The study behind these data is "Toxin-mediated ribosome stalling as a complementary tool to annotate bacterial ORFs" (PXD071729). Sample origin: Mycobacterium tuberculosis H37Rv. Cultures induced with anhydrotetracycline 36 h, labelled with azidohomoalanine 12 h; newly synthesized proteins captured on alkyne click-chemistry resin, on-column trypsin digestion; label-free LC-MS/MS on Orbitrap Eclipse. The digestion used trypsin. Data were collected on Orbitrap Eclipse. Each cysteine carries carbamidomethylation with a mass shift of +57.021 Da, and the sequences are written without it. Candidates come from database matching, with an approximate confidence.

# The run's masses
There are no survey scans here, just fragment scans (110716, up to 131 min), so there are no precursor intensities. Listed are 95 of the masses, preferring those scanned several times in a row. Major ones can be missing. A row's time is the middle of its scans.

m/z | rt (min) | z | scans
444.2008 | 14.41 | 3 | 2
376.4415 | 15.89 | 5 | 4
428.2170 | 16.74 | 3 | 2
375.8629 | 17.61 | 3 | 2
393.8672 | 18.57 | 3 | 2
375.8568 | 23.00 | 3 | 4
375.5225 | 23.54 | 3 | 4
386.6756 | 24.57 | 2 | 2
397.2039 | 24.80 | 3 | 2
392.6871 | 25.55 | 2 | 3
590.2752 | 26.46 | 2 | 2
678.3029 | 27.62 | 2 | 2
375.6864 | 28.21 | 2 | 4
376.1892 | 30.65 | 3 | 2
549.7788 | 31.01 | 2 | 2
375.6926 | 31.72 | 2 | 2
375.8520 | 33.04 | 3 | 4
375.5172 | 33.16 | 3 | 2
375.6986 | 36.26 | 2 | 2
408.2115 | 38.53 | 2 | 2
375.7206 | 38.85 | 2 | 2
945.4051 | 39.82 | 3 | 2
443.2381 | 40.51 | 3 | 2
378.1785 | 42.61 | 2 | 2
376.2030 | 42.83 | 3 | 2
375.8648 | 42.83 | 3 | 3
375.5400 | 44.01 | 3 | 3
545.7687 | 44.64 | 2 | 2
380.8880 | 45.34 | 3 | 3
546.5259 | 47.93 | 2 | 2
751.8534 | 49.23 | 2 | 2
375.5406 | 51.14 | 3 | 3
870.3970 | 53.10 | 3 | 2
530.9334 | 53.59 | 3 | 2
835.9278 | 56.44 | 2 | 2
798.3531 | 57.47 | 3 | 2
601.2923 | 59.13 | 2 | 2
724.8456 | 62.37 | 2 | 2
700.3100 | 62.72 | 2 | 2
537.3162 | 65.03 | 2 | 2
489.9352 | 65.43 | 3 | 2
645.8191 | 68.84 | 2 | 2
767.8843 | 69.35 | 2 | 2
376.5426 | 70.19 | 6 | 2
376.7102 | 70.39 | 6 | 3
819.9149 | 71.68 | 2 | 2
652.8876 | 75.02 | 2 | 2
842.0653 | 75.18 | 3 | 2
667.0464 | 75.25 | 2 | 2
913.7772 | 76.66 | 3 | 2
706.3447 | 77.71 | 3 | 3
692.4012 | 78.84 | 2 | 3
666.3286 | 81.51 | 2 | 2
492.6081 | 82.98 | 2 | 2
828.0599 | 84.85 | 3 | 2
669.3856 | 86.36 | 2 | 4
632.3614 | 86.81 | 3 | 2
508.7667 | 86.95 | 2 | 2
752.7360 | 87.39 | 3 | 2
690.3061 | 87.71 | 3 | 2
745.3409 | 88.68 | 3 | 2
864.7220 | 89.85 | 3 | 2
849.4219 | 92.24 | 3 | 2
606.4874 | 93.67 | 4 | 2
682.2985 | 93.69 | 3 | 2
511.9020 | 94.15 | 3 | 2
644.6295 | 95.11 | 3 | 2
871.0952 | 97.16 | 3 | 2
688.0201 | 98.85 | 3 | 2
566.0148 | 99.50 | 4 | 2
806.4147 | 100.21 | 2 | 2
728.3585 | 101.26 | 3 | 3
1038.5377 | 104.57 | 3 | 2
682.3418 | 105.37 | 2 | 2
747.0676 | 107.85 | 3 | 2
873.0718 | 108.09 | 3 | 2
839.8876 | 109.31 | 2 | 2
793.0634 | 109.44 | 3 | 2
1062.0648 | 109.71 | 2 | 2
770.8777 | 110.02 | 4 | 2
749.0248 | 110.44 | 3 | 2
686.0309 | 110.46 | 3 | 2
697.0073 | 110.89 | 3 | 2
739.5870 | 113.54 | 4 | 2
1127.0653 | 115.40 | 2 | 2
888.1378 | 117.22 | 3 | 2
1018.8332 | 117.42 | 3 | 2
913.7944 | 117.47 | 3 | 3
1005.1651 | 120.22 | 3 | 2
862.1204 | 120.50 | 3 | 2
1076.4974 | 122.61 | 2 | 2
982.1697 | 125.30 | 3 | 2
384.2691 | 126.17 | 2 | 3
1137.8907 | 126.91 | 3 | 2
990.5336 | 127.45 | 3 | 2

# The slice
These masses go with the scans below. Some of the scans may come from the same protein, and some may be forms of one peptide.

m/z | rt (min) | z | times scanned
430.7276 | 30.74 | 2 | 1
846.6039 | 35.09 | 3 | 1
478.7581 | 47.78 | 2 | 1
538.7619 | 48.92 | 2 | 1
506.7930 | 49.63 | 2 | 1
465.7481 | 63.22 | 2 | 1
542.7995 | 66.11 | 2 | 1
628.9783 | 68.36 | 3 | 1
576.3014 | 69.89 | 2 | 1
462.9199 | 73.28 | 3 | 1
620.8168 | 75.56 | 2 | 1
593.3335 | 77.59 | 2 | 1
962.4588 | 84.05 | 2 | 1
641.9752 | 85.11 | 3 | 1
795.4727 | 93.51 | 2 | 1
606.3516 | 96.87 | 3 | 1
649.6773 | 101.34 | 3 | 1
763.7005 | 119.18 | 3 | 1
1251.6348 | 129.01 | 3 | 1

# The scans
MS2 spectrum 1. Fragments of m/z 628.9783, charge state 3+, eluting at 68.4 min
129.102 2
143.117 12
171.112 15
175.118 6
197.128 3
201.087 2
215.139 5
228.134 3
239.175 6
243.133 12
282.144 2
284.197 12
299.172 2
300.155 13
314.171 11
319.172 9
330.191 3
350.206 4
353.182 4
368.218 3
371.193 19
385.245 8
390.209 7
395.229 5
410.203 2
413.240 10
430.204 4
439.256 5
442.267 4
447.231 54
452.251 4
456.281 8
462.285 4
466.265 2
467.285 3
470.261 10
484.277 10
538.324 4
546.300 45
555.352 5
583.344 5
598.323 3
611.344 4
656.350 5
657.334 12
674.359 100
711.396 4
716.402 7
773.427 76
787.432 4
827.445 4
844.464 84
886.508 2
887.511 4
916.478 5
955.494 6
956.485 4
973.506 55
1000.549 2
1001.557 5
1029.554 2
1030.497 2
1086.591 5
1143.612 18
Best match: no confident match
A peptide near this m/z would explain some peaks: LGLEAVQVGAGSR [z=2] - 171.112 is b2 | 175.118 is y1 | 284.197 is b3 | 319.172 is y3 | 390.209 is y4 | 413.240 is b4 | 447.231 is y5 | 484.277 is b5 | 546.300 is y6 | 583.344 is b6 | 674.359 is y7 | 773.427 is y8 | 844.464 is y9 | 973.506 is y10 | 1086.591 is y11 | 1143.612 is y12

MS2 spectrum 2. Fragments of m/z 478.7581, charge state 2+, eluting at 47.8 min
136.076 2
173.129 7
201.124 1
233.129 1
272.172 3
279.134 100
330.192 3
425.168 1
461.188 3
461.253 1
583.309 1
Best match: YPLYTTAK (confidence 0.60)
From: Probable arabinosyltransferase A (embA, P9WNL9), if the peptide is right
Ion assignments: 136.076 is imm Y | 201.124 is y2-NH3 | 233.129 is a2 | 583.309 is y5

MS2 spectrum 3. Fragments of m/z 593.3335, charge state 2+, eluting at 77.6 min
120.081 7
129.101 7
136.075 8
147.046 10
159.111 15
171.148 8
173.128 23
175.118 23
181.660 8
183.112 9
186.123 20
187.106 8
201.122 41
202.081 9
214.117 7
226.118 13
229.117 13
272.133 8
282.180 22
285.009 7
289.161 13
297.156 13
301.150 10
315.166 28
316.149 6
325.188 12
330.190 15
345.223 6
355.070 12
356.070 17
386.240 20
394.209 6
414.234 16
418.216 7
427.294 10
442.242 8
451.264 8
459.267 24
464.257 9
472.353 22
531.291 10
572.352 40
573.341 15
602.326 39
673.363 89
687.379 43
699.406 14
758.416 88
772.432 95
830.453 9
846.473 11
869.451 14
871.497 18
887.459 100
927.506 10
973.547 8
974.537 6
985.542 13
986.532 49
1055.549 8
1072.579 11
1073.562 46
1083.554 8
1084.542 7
Best match: LSNVVAALENR (confidence 0.99)
From: Uncharacterized protein Rv1836c (Rv1836c, P9WLQ9)
Ion assignments: 173.128 is a2 | 175.118 is y1 | 183.112 is b2-H2O | 201.122 is b2 | 272.133 is y2-NH3 | 289.161 is y2 | 297.156 is b3-H2O | 301.150 is int(SNV) | 315.166 is b3 | 386.240 is a4 | 414.234 is b4 | 531.291 is y4 | 602.326 is y5 | 673.363 is y6 | 772.432 is y7 | 871.497 is y8 | 985.542 is y9 | 1055.549 is y10-NH3 | 1072.579 is y10
Likely also present: LSVEADINGLR [z=2] - 345.223 is y3 | 459.267 is y4 | 572.352 is y5 | 687.379 is y6 | 758.416 is y7 | 887.459 is y8 | 986.532 is y9 | 1073.562 is y10

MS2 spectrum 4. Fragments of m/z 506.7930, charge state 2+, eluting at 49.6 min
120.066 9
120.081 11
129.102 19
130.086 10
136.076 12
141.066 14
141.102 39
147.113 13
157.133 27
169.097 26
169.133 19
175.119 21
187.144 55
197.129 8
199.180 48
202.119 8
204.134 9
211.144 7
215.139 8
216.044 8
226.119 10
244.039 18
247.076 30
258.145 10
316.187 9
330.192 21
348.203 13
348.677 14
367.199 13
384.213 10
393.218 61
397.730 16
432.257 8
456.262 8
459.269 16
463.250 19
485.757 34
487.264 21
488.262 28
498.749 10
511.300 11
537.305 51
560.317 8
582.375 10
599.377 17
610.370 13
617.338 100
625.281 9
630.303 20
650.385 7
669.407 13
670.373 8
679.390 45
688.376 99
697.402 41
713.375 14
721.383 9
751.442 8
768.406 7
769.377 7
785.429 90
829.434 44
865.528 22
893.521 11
Best match: SRPIGVSPVT (confidence 0.90)
From: Polyketide cyclase / dehydrase and lipid transport (Rv2186c, O53520)
Ion assignments: 120.066 is y1 | 316.187 is y3 | 397.730 is b8(2+) | 511.300 is b5 | 582.375 is a6 | 610.370 is b6 | 669.407 is a7 | 679.390 is b7-H2O | 697.402 is b7 | 751.442 is y8-H2O | 865.528 is a9 | 893.521 is b9
Likely also present: LIPAGTGINR [z=2] - 175.119 is y1 | 459.269 is y4 | 560.317 is y5 | 617.338 is y6 | 688.376 is y7 | 785.429 is y8

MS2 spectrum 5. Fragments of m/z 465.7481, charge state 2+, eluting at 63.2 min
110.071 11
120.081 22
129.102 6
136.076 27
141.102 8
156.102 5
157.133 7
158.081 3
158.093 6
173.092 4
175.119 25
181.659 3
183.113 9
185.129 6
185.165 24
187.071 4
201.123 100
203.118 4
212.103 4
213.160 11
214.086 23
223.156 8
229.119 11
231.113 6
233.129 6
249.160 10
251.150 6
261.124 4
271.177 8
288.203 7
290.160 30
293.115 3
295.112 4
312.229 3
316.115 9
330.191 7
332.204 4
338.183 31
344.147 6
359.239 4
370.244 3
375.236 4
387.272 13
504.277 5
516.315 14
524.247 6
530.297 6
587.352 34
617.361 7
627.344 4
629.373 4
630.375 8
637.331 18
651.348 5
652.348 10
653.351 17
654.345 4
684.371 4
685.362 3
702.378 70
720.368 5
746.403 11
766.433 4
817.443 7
Best match: DLDAEVLR (confidence 0.99)
From: Conserved protein (Rv0801, O06633)
Ion assignments: 158.093 is y1-NH3 | 175.119 is y1 | 185.165 is int(VL-CO) | 187.071 is int(DA) | 201.123 is a2 | 213.160 is int(VL) | 229.119 is b2 | 271.177 is y2-NH3 | 288.203 is y2 | 316.115 is int(DAE) | 344.147 is b3 | 370.244 is y3-NH3 | 387.272 is y3 | 516.315 is y4 | 587.352 is y5 | 684.371 is y6-H2O | 702.378 is y6

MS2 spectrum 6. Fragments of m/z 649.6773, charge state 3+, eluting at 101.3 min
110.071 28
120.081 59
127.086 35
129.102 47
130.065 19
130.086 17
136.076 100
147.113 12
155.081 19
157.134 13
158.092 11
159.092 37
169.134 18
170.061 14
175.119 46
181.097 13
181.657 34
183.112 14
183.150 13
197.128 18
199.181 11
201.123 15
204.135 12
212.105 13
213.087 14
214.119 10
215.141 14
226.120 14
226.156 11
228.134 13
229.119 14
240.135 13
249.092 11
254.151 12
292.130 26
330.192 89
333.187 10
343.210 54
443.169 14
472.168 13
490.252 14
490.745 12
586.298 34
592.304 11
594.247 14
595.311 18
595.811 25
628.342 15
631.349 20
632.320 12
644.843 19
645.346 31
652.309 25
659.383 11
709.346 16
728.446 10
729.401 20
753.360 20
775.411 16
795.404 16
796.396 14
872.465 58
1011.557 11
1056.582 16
Best match: GPVGIN[+0.9840]GSHAALPFGLDPAR (confidence 0.75) or GPVGINGSHAALPFGLDPAR selected as M+1 (confidence 0.15)
The extra dalton could be deamidation or an isotope peak.
From: Probable arabinosyltransferase A (embA, P9WNL9)
Ion assignments (first sequence): 110.071 is imm H | 120.081 is imm F | 127.086 is a2 | 155.081 is b2 | 158.092 is y1-NH3 | 175.119 is y1 | 226.156 is a3 | 254.151 is b3 | 343.210 is y3 | 628.342 is y6 | 775.411 is y7 | 872.465 is y8 | 1056.582 is y10

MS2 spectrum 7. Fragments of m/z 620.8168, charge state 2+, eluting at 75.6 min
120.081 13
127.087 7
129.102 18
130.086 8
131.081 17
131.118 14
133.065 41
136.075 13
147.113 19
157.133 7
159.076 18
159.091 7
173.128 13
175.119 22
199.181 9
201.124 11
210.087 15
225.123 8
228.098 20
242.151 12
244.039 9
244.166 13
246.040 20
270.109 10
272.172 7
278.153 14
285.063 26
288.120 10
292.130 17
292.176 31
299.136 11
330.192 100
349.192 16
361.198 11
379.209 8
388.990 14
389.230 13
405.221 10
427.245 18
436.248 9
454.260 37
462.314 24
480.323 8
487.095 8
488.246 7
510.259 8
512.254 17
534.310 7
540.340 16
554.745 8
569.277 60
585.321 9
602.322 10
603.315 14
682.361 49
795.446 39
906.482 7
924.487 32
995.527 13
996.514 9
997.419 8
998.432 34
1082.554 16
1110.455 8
Best match: ASSAELIGYAMK (confidence 0.99)
From: Steroid C26-monooxygenase (cyp125, P9WPP1)
Ion assignments: 129.102 is y1-H2O | 130.086 is y1-NH3 | 131.081 is a2 | 136.075 is imm Y | 147.113 is y1 | 159.076 is b2 | 228.098 is b3-H2O | 270.109 is int(SAE-H2O) | 278.153 is y2 | 288.120 is int(SAE) | 292.130 is int(GYA) | 299.136 is b4-H2O | 349.192 is y3 | 512.254 is y4 | 569.277 is y5 | 682.361 is y6 | 795.446 is y7 | 906.482 is y8-H2O | 924.487 is y8 | 995.527 is y9 | 1082.554 is y10

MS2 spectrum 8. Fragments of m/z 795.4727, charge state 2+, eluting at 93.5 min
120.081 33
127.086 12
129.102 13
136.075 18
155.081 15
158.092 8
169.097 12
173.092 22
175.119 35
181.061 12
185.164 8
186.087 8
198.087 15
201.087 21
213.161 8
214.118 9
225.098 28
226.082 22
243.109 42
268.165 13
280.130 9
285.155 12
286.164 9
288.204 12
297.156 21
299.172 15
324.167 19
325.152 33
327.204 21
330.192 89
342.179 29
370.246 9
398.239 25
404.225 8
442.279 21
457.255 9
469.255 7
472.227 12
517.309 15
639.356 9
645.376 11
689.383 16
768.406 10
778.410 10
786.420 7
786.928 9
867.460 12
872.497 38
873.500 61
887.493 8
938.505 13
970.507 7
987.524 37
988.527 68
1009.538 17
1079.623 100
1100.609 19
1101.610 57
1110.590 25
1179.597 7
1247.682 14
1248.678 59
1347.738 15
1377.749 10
Best match: IVNAIPAVVAAEPGIR (confidence 0.90)
From: 2,4-diaminopentanoate dehydrogenase C-terminal domain-containing protein (Rv0926c, I6WZS8)
Ion assignments: 158.092 is y1-NH3 | 175.119 is y1 | 185.164 is a2 | 213.161 is b2 | 288.204 is y2 | 327.204 is b3 | 370.246 is a4 | 398.239 is b4 | 442.279 is y4 | 1079.623 is y11
Likely also present: QNVFLDGNSNLVLR [z=2] - 243.109 is b2 | 342.179 is b3 | 872.497 is y8 | 987.524 is y9 | 1100.609 is y10 | 1247.682 is y11

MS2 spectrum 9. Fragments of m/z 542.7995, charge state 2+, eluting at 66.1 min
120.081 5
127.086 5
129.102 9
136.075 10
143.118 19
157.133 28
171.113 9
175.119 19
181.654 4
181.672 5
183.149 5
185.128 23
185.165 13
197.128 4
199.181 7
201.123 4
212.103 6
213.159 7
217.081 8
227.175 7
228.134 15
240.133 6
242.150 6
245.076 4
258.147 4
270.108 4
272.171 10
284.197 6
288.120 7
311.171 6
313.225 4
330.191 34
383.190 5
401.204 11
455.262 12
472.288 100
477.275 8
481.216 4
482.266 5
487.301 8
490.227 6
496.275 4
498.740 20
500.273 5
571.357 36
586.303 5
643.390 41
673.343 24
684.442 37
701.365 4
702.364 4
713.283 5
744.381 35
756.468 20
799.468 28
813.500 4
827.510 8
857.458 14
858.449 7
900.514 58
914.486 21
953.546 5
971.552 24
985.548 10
Best match: VAGLASGPAWR (confidence 0.99)
From: Probable arabinosyltransferase A (embA, P9WNL9)
Ion assignments: 143.118 is a2 | 171.113 is b2 | 175.119 is y1 | 228.134 is b3 | 586.303 is y5 | 673.343 is y6 | 744.381 is y7 | 857.458 is y8 | 914.486 is y9
Likely also present: IATDLVPVTR [z=2] - 185.128 is b2 | 401.204 is b4 | 472.288 is y4 | 571.357 is y5 | 684.442 is y6 | 799.468 is y7 | 900.514 is y8 | 971.552 is y9

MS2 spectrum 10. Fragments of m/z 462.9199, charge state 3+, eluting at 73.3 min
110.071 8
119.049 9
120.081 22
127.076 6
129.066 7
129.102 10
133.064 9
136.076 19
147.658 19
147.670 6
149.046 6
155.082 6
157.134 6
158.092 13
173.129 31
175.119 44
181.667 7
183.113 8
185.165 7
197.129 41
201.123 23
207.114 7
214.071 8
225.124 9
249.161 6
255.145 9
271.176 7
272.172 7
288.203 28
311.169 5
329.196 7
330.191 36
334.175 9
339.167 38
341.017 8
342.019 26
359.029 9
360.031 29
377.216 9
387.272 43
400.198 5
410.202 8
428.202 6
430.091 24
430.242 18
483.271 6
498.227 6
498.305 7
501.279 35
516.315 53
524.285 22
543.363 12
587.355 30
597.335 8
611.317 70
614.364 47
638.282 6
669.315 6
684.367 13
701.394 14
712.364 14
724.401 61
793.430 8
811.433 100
Best match: ASTDLNAVLATGPR selected as M+1 (confidence 0.90)
From: 2,4-diaminopentanoate dehydrogenase C-terminal domain-containing protein (Rv0926c, I6WZS8)
Ion assignments: 158.092 is y1-NH3 | 175.119 is y1 | 207.114 is y4-NH3(2+) | 255.145 is y2-NH3 | 272.172 is y2 | 329.196 is y3 | 430.242 is y4 | 483.271 is y5-H2O | 501.279 is y5 | 597.335 is y6-NH3 | 614.364 is y6

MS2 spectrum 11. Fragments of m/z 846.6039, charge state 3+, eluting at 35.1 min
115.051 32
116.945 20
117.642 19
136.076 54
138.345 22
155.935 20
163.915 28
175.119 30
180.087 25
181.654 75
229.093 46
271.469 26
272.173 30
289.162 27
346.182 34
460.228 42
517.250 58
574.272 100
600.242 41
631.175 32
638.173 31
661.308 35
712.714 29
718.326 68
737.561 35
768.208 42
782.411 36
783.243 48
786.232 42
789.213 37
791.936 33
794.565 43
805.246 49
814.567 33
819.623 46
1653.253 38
Best match: unassigned

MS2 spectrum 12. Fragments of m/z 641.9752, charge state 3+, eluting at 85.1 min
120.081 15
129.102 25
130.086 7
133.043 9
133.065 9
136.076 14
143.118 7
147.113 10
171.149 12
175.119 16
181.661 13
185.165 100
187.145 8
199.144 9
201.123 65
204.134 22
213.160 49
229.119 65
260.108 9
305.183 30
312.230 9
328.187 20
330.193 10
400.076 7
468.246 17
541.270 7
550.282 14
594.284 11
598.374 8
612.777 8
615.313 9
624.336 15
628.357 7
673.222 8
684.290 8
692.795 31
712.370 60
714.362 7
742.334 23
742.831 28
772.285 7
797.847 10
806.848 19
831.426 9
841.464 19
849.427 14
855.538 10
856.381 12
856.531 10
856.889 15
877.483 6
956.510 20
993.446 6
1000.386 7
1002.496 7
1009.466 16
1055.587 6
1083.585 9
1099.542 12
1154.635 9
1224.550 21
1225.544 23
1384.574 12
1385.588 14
Best match: IVVEVCSQCHPFYTGK (confidence 0.99)
From: Large ribosomal subunit protein bL31 (rpmE, P9WHA1)
Ion assignments: 120.081 is imm F | 129.102 is y1-H2O | 130.086 is y1-NH3 | 133.043 is imm C(cam) | 136.076 is imm Y | 147.113 is y1 | 171.149 is int(VV-CO) | 185.165 is a2 | 199.144 is int(VV) | 201.123 is int(VE-CO) | 204.134 is y2 | 213.160 is b2 | 229.119 is int(VE) | 260.108 is int(VC) | 305.183 is y3 | 312.230 is b3 | 328.187 is int(VVE) | 468.246 is y4 | 612.777 is y10(2+) | 615.313 is y5 | 692.795 is y11(2+) | 712.370 is y6 | 742.334 is y12(2+) | 742.831 is y12(2+) M+1 | 797.847 is y13-H2O(2+) | 806.848 is y13(2+) | 831.426 is y7-H2O | 849.427 is y7 | 856.381 is y14(2+) | 856.889 is y14(2+) M+1 | 1009.466 is y8 | 1224.550 is y10 | 1225.544 is y10 M+1 | 1384.574 is y11 | 1385.588 is y11 M+1

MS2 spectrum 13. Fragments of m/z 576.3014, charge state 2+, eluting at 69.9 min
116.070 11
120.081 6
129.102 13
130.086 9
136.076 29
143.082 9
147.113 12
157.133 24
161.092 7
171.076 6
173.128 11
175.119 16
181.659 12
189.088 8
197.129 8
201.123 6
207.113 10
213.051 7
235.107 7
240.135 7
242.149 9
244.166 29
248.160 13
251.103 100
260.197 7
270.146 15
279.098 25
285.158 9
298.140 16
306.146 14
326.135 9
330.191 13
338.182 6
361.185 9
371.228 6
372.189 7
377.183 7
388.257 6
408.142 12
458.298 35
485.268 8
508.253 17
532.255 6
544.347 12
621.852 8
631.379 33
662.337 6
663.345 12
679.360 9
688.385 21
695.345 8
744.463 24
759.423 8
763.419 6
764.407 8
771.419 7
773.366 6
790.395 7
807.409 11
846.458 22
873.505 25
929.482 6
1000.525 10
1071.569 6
Best match: DYELSGVQIK (confidence 0.99)
From: Steroid C26-monooxygenase (cyp125, P9WPP1)
Ion assignments: 129.102 is y1-H2O | 130.086 is y1-NH3 | 136.076 is imm Y | 147.113 is y1 | 251.103 is a2 | 260.197 is y2 | 279.098 is b2 | 285.158 is int(GVQ) | 371.228 is y3-NH3 | 372.189 is int(SGVQ) | 388.257 is y3 | 408.142 is b3 | 544.347 is y5 | 631.379 is y6 | 744.463 is y7 | 873.505 is y8

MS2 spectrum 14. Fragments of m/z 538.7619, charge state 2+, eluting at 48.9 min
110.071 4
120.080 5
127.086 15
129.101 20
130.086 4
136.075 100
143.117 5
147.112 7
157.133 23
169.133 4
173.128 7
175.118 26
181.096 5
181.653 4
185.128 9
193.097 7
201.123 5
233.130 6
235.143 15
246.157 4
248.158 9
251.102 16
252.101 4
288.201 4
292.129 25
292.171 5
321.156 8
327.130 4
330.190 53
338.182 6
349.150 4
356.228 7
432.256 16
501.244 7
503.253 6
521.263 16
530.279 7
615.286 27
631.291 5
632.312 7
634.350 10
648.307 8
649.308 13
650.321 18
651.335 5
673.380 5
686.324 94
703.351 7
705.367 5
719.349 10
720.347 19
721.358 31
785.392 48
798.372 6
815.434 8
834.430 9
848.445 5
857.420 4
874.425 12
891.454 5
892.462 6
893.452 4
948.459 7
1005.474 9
Best match: AGYVANYYR (confidence 0.99)
From: Probable arabinosyltransferase A (embA, P9WNL9)
Ion assignments: 136.075 is imm Y | 175.118 is y1 | 292.129 is b3 | 321.156 is y2-NH3 | 338.182 is y2 | 349.150 is int(ANY) | 501.244 is y3 | 615.286 is y4 | 686.324 is y5 | 785.392 is y6 | 948.459 is y7 | 1005.474 is y8

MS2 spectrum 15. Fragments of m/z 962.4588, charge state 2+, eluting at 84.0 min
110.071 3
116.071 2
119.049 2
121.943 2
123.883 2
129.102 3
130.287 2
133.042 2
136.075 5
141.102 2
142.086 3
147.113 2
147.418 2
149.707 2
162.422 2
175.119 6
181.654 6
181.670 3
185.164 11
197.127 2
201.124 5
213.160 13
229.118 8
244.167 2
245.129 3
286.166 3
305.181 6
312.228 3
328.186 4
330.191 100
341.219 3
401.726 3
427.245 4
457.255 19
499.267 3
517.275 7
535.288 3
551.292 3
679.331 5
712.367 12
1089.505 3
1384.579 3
The same neutral mass as scan 12, at another charge. The peaks in common include scan 12's b2, b3, y1, y3, y6 and y11.
Best match: IVVEVCSQCHPFYTGK (confidence 0.90)
From: Large ribosomal subunit protein bL31 (rpmE, P9WHA1)
Ion assignments: 110.071 is imm H | 129.102 is y1-H2O | 133.042 is imm C(cam) | 136.075 is imm Y | 147.113 is y1 | 185.164 is a2 | 213.160 is b2 | 305.181 is y3 | 312.228 is b3 | 328.186 is int(VVE) | 712.367 is y6 | 1384.579 is y11

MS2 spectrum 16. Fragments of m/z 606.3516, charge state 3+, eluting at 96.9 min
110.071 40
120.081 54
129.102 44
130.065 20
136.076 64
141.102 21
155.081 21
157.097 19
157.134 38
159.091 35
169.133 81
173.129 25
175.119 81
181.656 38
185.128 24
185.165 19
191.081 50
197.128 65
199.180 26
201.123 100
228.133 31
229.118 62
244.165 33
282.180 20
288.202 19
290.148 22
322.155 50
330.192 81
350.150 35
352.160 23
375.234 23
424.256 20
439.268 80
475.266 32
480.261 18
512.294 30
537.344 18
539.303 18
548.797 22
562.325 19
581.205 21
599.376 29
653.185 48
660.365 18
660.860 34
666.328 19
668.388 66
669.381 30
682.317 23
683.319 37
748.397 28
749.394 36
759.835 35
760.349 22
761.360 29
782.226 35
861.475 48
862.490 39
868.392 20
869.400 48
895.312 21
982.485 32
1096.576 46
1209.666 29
Best match: AIPVVQLGTGNVGVHSLR (confidence 0.99)
From: 2,4-diaminopentanoate dehydrogenase C-terminal domain-containing protein (Rv0926c, I6WZS8)
Ion assignments: 110.071 is imm H | 157.134 is a2 | 175.119 is y1 | 185.128 is b2 | 282.180 is b3 | 288.202 is y2 | 375.234 is y3 | 424.256 is int(PVVQ) | 512.294 is y4 | 548.797 is y11(2+) | 660.365 is y13-H2O(2+) | 660.860 is y13-NH3(2+) | 668.388 is y6 | 862.490 is b9-NH3 | 1096.576 is y11 | 1209.666 is y12

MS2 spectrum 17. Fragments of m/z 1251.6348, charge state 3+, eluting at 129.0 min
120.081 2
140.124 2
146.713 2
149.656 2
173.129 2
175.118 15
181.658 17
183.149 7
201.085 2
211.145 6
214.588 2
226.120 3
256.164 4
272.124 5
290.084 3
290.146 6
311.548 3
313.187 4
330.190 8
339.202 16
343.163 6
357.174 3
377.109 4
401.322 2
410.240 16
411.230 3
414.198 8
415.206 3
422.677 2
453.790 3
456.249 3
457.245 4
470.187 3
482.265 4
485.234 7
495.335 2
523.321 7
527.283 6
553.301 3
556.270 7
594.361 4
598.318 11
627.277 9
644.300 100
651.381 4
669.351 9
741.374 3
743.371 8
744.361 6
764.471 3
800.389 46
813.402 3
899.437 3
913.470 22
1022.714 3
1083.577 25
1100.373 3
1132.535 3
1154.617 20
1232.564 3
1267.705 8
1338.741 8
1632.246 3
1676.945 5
Best match: IAAEAAAAGSGDFVEQVSCELPLQAIAGLLGVPQEDR (confidence 0.99)
From: Steroid C26-monooxygenase (cyp125, P9WPP1)
Ion assignments: 120.081 is imm F | 175.118 is y1 | 183.149 is int(LP-CO) | 201.085 is int(AE) | 211.145 is int(LP) | 226.120 is int(PQ) | 256.164 is b3 | 272.124 is int(AAE) | 290.146 is y2 | 313.187 is int(LQA) | 339.202 is int(PLQ) | 343.163 is int(AAEA) | 357.174 is int(VEQ) | 377.109 is int(SCE) | 410.240 is int(PLQA) | 456.249 is b5 | 457.245 is y8(2+) | 470.187 is int(PQED) | 523.321 is int(PLQAI) | 527.283 is b6 | 594.361 is int(PLQAIA) | 598.318 is b7 | 627.277 is y5-NH3 | 644.300 is y5 | 669.351 is b8 | 743.371 is y6 | 800.389 is y7 | 813.402 is b10 | 913.470 is y8 | 1083.577 is y10 | 1132.535 is b13 | 1154.617 is y11 | 1267.705 is y12 | 1338.741 is y13 | 1676.945 is y16

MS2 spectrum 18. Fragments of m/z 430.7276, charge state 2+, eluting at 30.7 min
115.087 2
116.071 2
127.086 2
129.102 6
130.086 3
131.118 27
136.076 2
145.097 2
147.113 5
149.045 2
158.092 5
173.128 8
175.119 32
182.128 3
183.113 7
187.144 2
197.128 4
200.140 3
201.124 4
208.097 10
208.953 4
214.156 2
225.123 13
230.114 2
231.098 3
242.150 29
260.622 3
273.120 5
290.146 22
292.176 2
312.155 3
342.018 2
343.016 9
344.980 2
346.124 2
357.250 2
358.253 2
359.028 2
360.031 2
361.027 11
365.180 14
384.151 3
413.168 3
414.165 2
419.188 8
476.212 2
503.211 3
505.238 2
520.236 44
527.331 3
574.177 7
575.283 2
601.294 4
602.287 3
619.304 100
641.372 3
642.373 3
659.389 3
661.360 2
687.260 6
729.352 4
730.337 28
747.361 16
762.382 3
Best match: LQVTEDR (confidence 0.99)
From: Polyketide cyclase / dehydrase and lipid transport (Rv2186c, O53520)
Ion assignments: 158.092 is y1-NH3 | 173.128 is int(VT-CO) | 175.119 is y1 | 183.113 is int(VT-H2O) | 201.124 is int(VT) | 214.156 is a2 | 225.123 is b2-NH3 | 231.098 is int(TE) | 242.150 is b2 | 260.622 is y4(2+) | 273.120 is y2-NH3 | 290.146 is y2 | 346.124 is int(TED) | 365.180 is y6-H2O(2+) | 419.188 is y3 | 503.211 is y4-NH3 | 520.236 is y4 | 601.294 is y5-H2O | 619.304 is y5 | 729.352 is y6-H2O | 730.337 is y6-NH3 | 747.361 is y6

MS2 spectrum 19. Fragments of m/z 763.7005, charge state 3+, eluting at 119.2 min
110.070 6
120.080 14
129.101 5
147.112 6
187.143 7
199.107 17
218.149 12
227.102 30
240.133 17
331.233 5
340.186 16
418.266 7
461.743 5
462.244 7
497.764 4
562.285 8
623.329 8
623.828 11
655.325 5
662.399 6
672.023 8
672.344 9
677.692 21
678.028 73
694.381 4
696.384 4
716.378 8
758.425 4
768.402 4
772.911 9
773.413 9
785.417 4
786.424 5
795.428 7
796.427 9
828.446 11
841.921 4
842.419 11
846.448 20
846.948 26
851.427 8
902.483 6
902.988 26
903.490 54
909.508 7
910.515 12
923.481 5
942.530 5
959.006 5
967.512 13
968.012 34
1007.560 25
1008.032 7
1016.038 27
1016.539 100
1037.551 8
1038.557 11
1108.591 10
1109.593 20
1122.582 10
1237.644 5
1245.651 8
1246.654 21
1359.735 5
Best match: SANFDEEVFQDPFTFNILR (confidence 0.60)
From: Steroid C26-monooxygenase (cyp125, P9WPP1), if the peptide is right
Ion assignments: 120.080 is imm F | 662.399 is y5 | 910.515 is y7 | 1007.560 is y8 | 1122.582 is y9
Likely also present: GSIPELFNALHAEITFESLAK [z=3] - 147.112 is y1 | 218.149 is y2 | 331.233 is y3 | 418.266 is y4 | 694.381 is y6 | 795.428 is y7 | 1037.551 is y9 | 1108.591 is y10 | 1245.651 is y11

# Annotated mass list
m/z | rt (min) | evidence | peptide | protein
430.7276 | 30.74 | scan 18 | LQVTEDR | Polyketide cyclase / dehydrase and lipid transport (O53520)
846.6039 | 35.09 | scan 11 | no label | -
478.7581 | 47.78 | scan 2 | YPLYTTAK (uncertain) | embA, if the peptide is right
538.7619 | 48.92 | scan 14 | AGYVANYYR | embA
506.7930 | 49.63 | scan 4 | SRPIGVSPVT | Polyketide cyclase / dehydrase and lipid transport (O53520)
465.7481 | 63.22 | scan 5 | DLDAEVLR | Conserved protein (O06633)
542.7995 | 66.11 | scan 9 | VAGLASGPAWR | embA
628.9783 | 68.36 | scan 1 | no label | -
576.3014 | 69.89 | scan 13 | DYELSGVQIK | cyp125
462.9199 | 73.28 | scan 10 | ASTDLNAVLATGPR selected as M+1 | 2,4-diaminopentanoate dehydrogenase C-terminal domain-containing protein (I6WZS8)
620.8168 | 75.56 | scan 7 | ASSAELIGYAMK | cyp125
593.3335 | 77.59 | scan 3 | LSNVVAALENR | Rv1836c
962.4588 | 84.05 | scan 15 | IVVEVCSQCHPFYTGK | rpmE
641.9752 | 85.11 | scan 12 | IVVEVCSQCHPFYTGK | rpmE
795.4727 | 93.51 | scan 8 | IVNAIPAVVAAEPGIR | 2,4-diaminopentanoate dehydrogenase C-terminal domain-containing protein (I6WZS8)
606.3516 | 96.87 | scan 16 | AIPVVQLGTGNVGVHSLR | 2,4-diaminopentanoate dehydrogenase C-terminal domain-containing protein (I6WZS8)
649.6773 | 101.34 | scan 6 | GPVGIN[+0.9840]GSHAALPFGLDPAR (uncertain) | embA
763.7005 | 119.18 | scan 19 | SANFDEEVFQDPFTFNILR (uncertain) | cyp125, if the peptide is right
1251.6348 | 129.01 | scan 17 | IAAEAAAAGSGDFVEQVSCELPLQAIAGLLGVPQEDR | cyp125

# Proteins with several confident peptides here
- Scans 4 and 18: 2 peptides of Polyketide cyclase / dehydrase and lipid transport (Rv2186c, O53520). These scans cover residues 38-44 and 120-129 of its 129 residues.
- Scans 6, 9 and 14: 3 peptides of Probable arabinosyltransferase A (embA, P9WNL9). These scans cover residues 287-295, 541-551 and 817-836 of its 1094 residues. Scan 2 may belong here too.
- Scans 7, 13 and 17: 3 peptides of Steroid C26-monooxygenase (cyp125, P9WPP1). These scans cover residues 154-190, 215-226 and 323-332 of its 433 residues. Scan 19 may belong here too.
- Scans 8, 10 and 16: 3 peptides of 2,4-diaminopentanoate dehydrogenase C-terminal domain-containing protein (Rv0926c, I6WZS8). These scans cover residues 2-19, 58-71 and 326-341 of its 358 residues.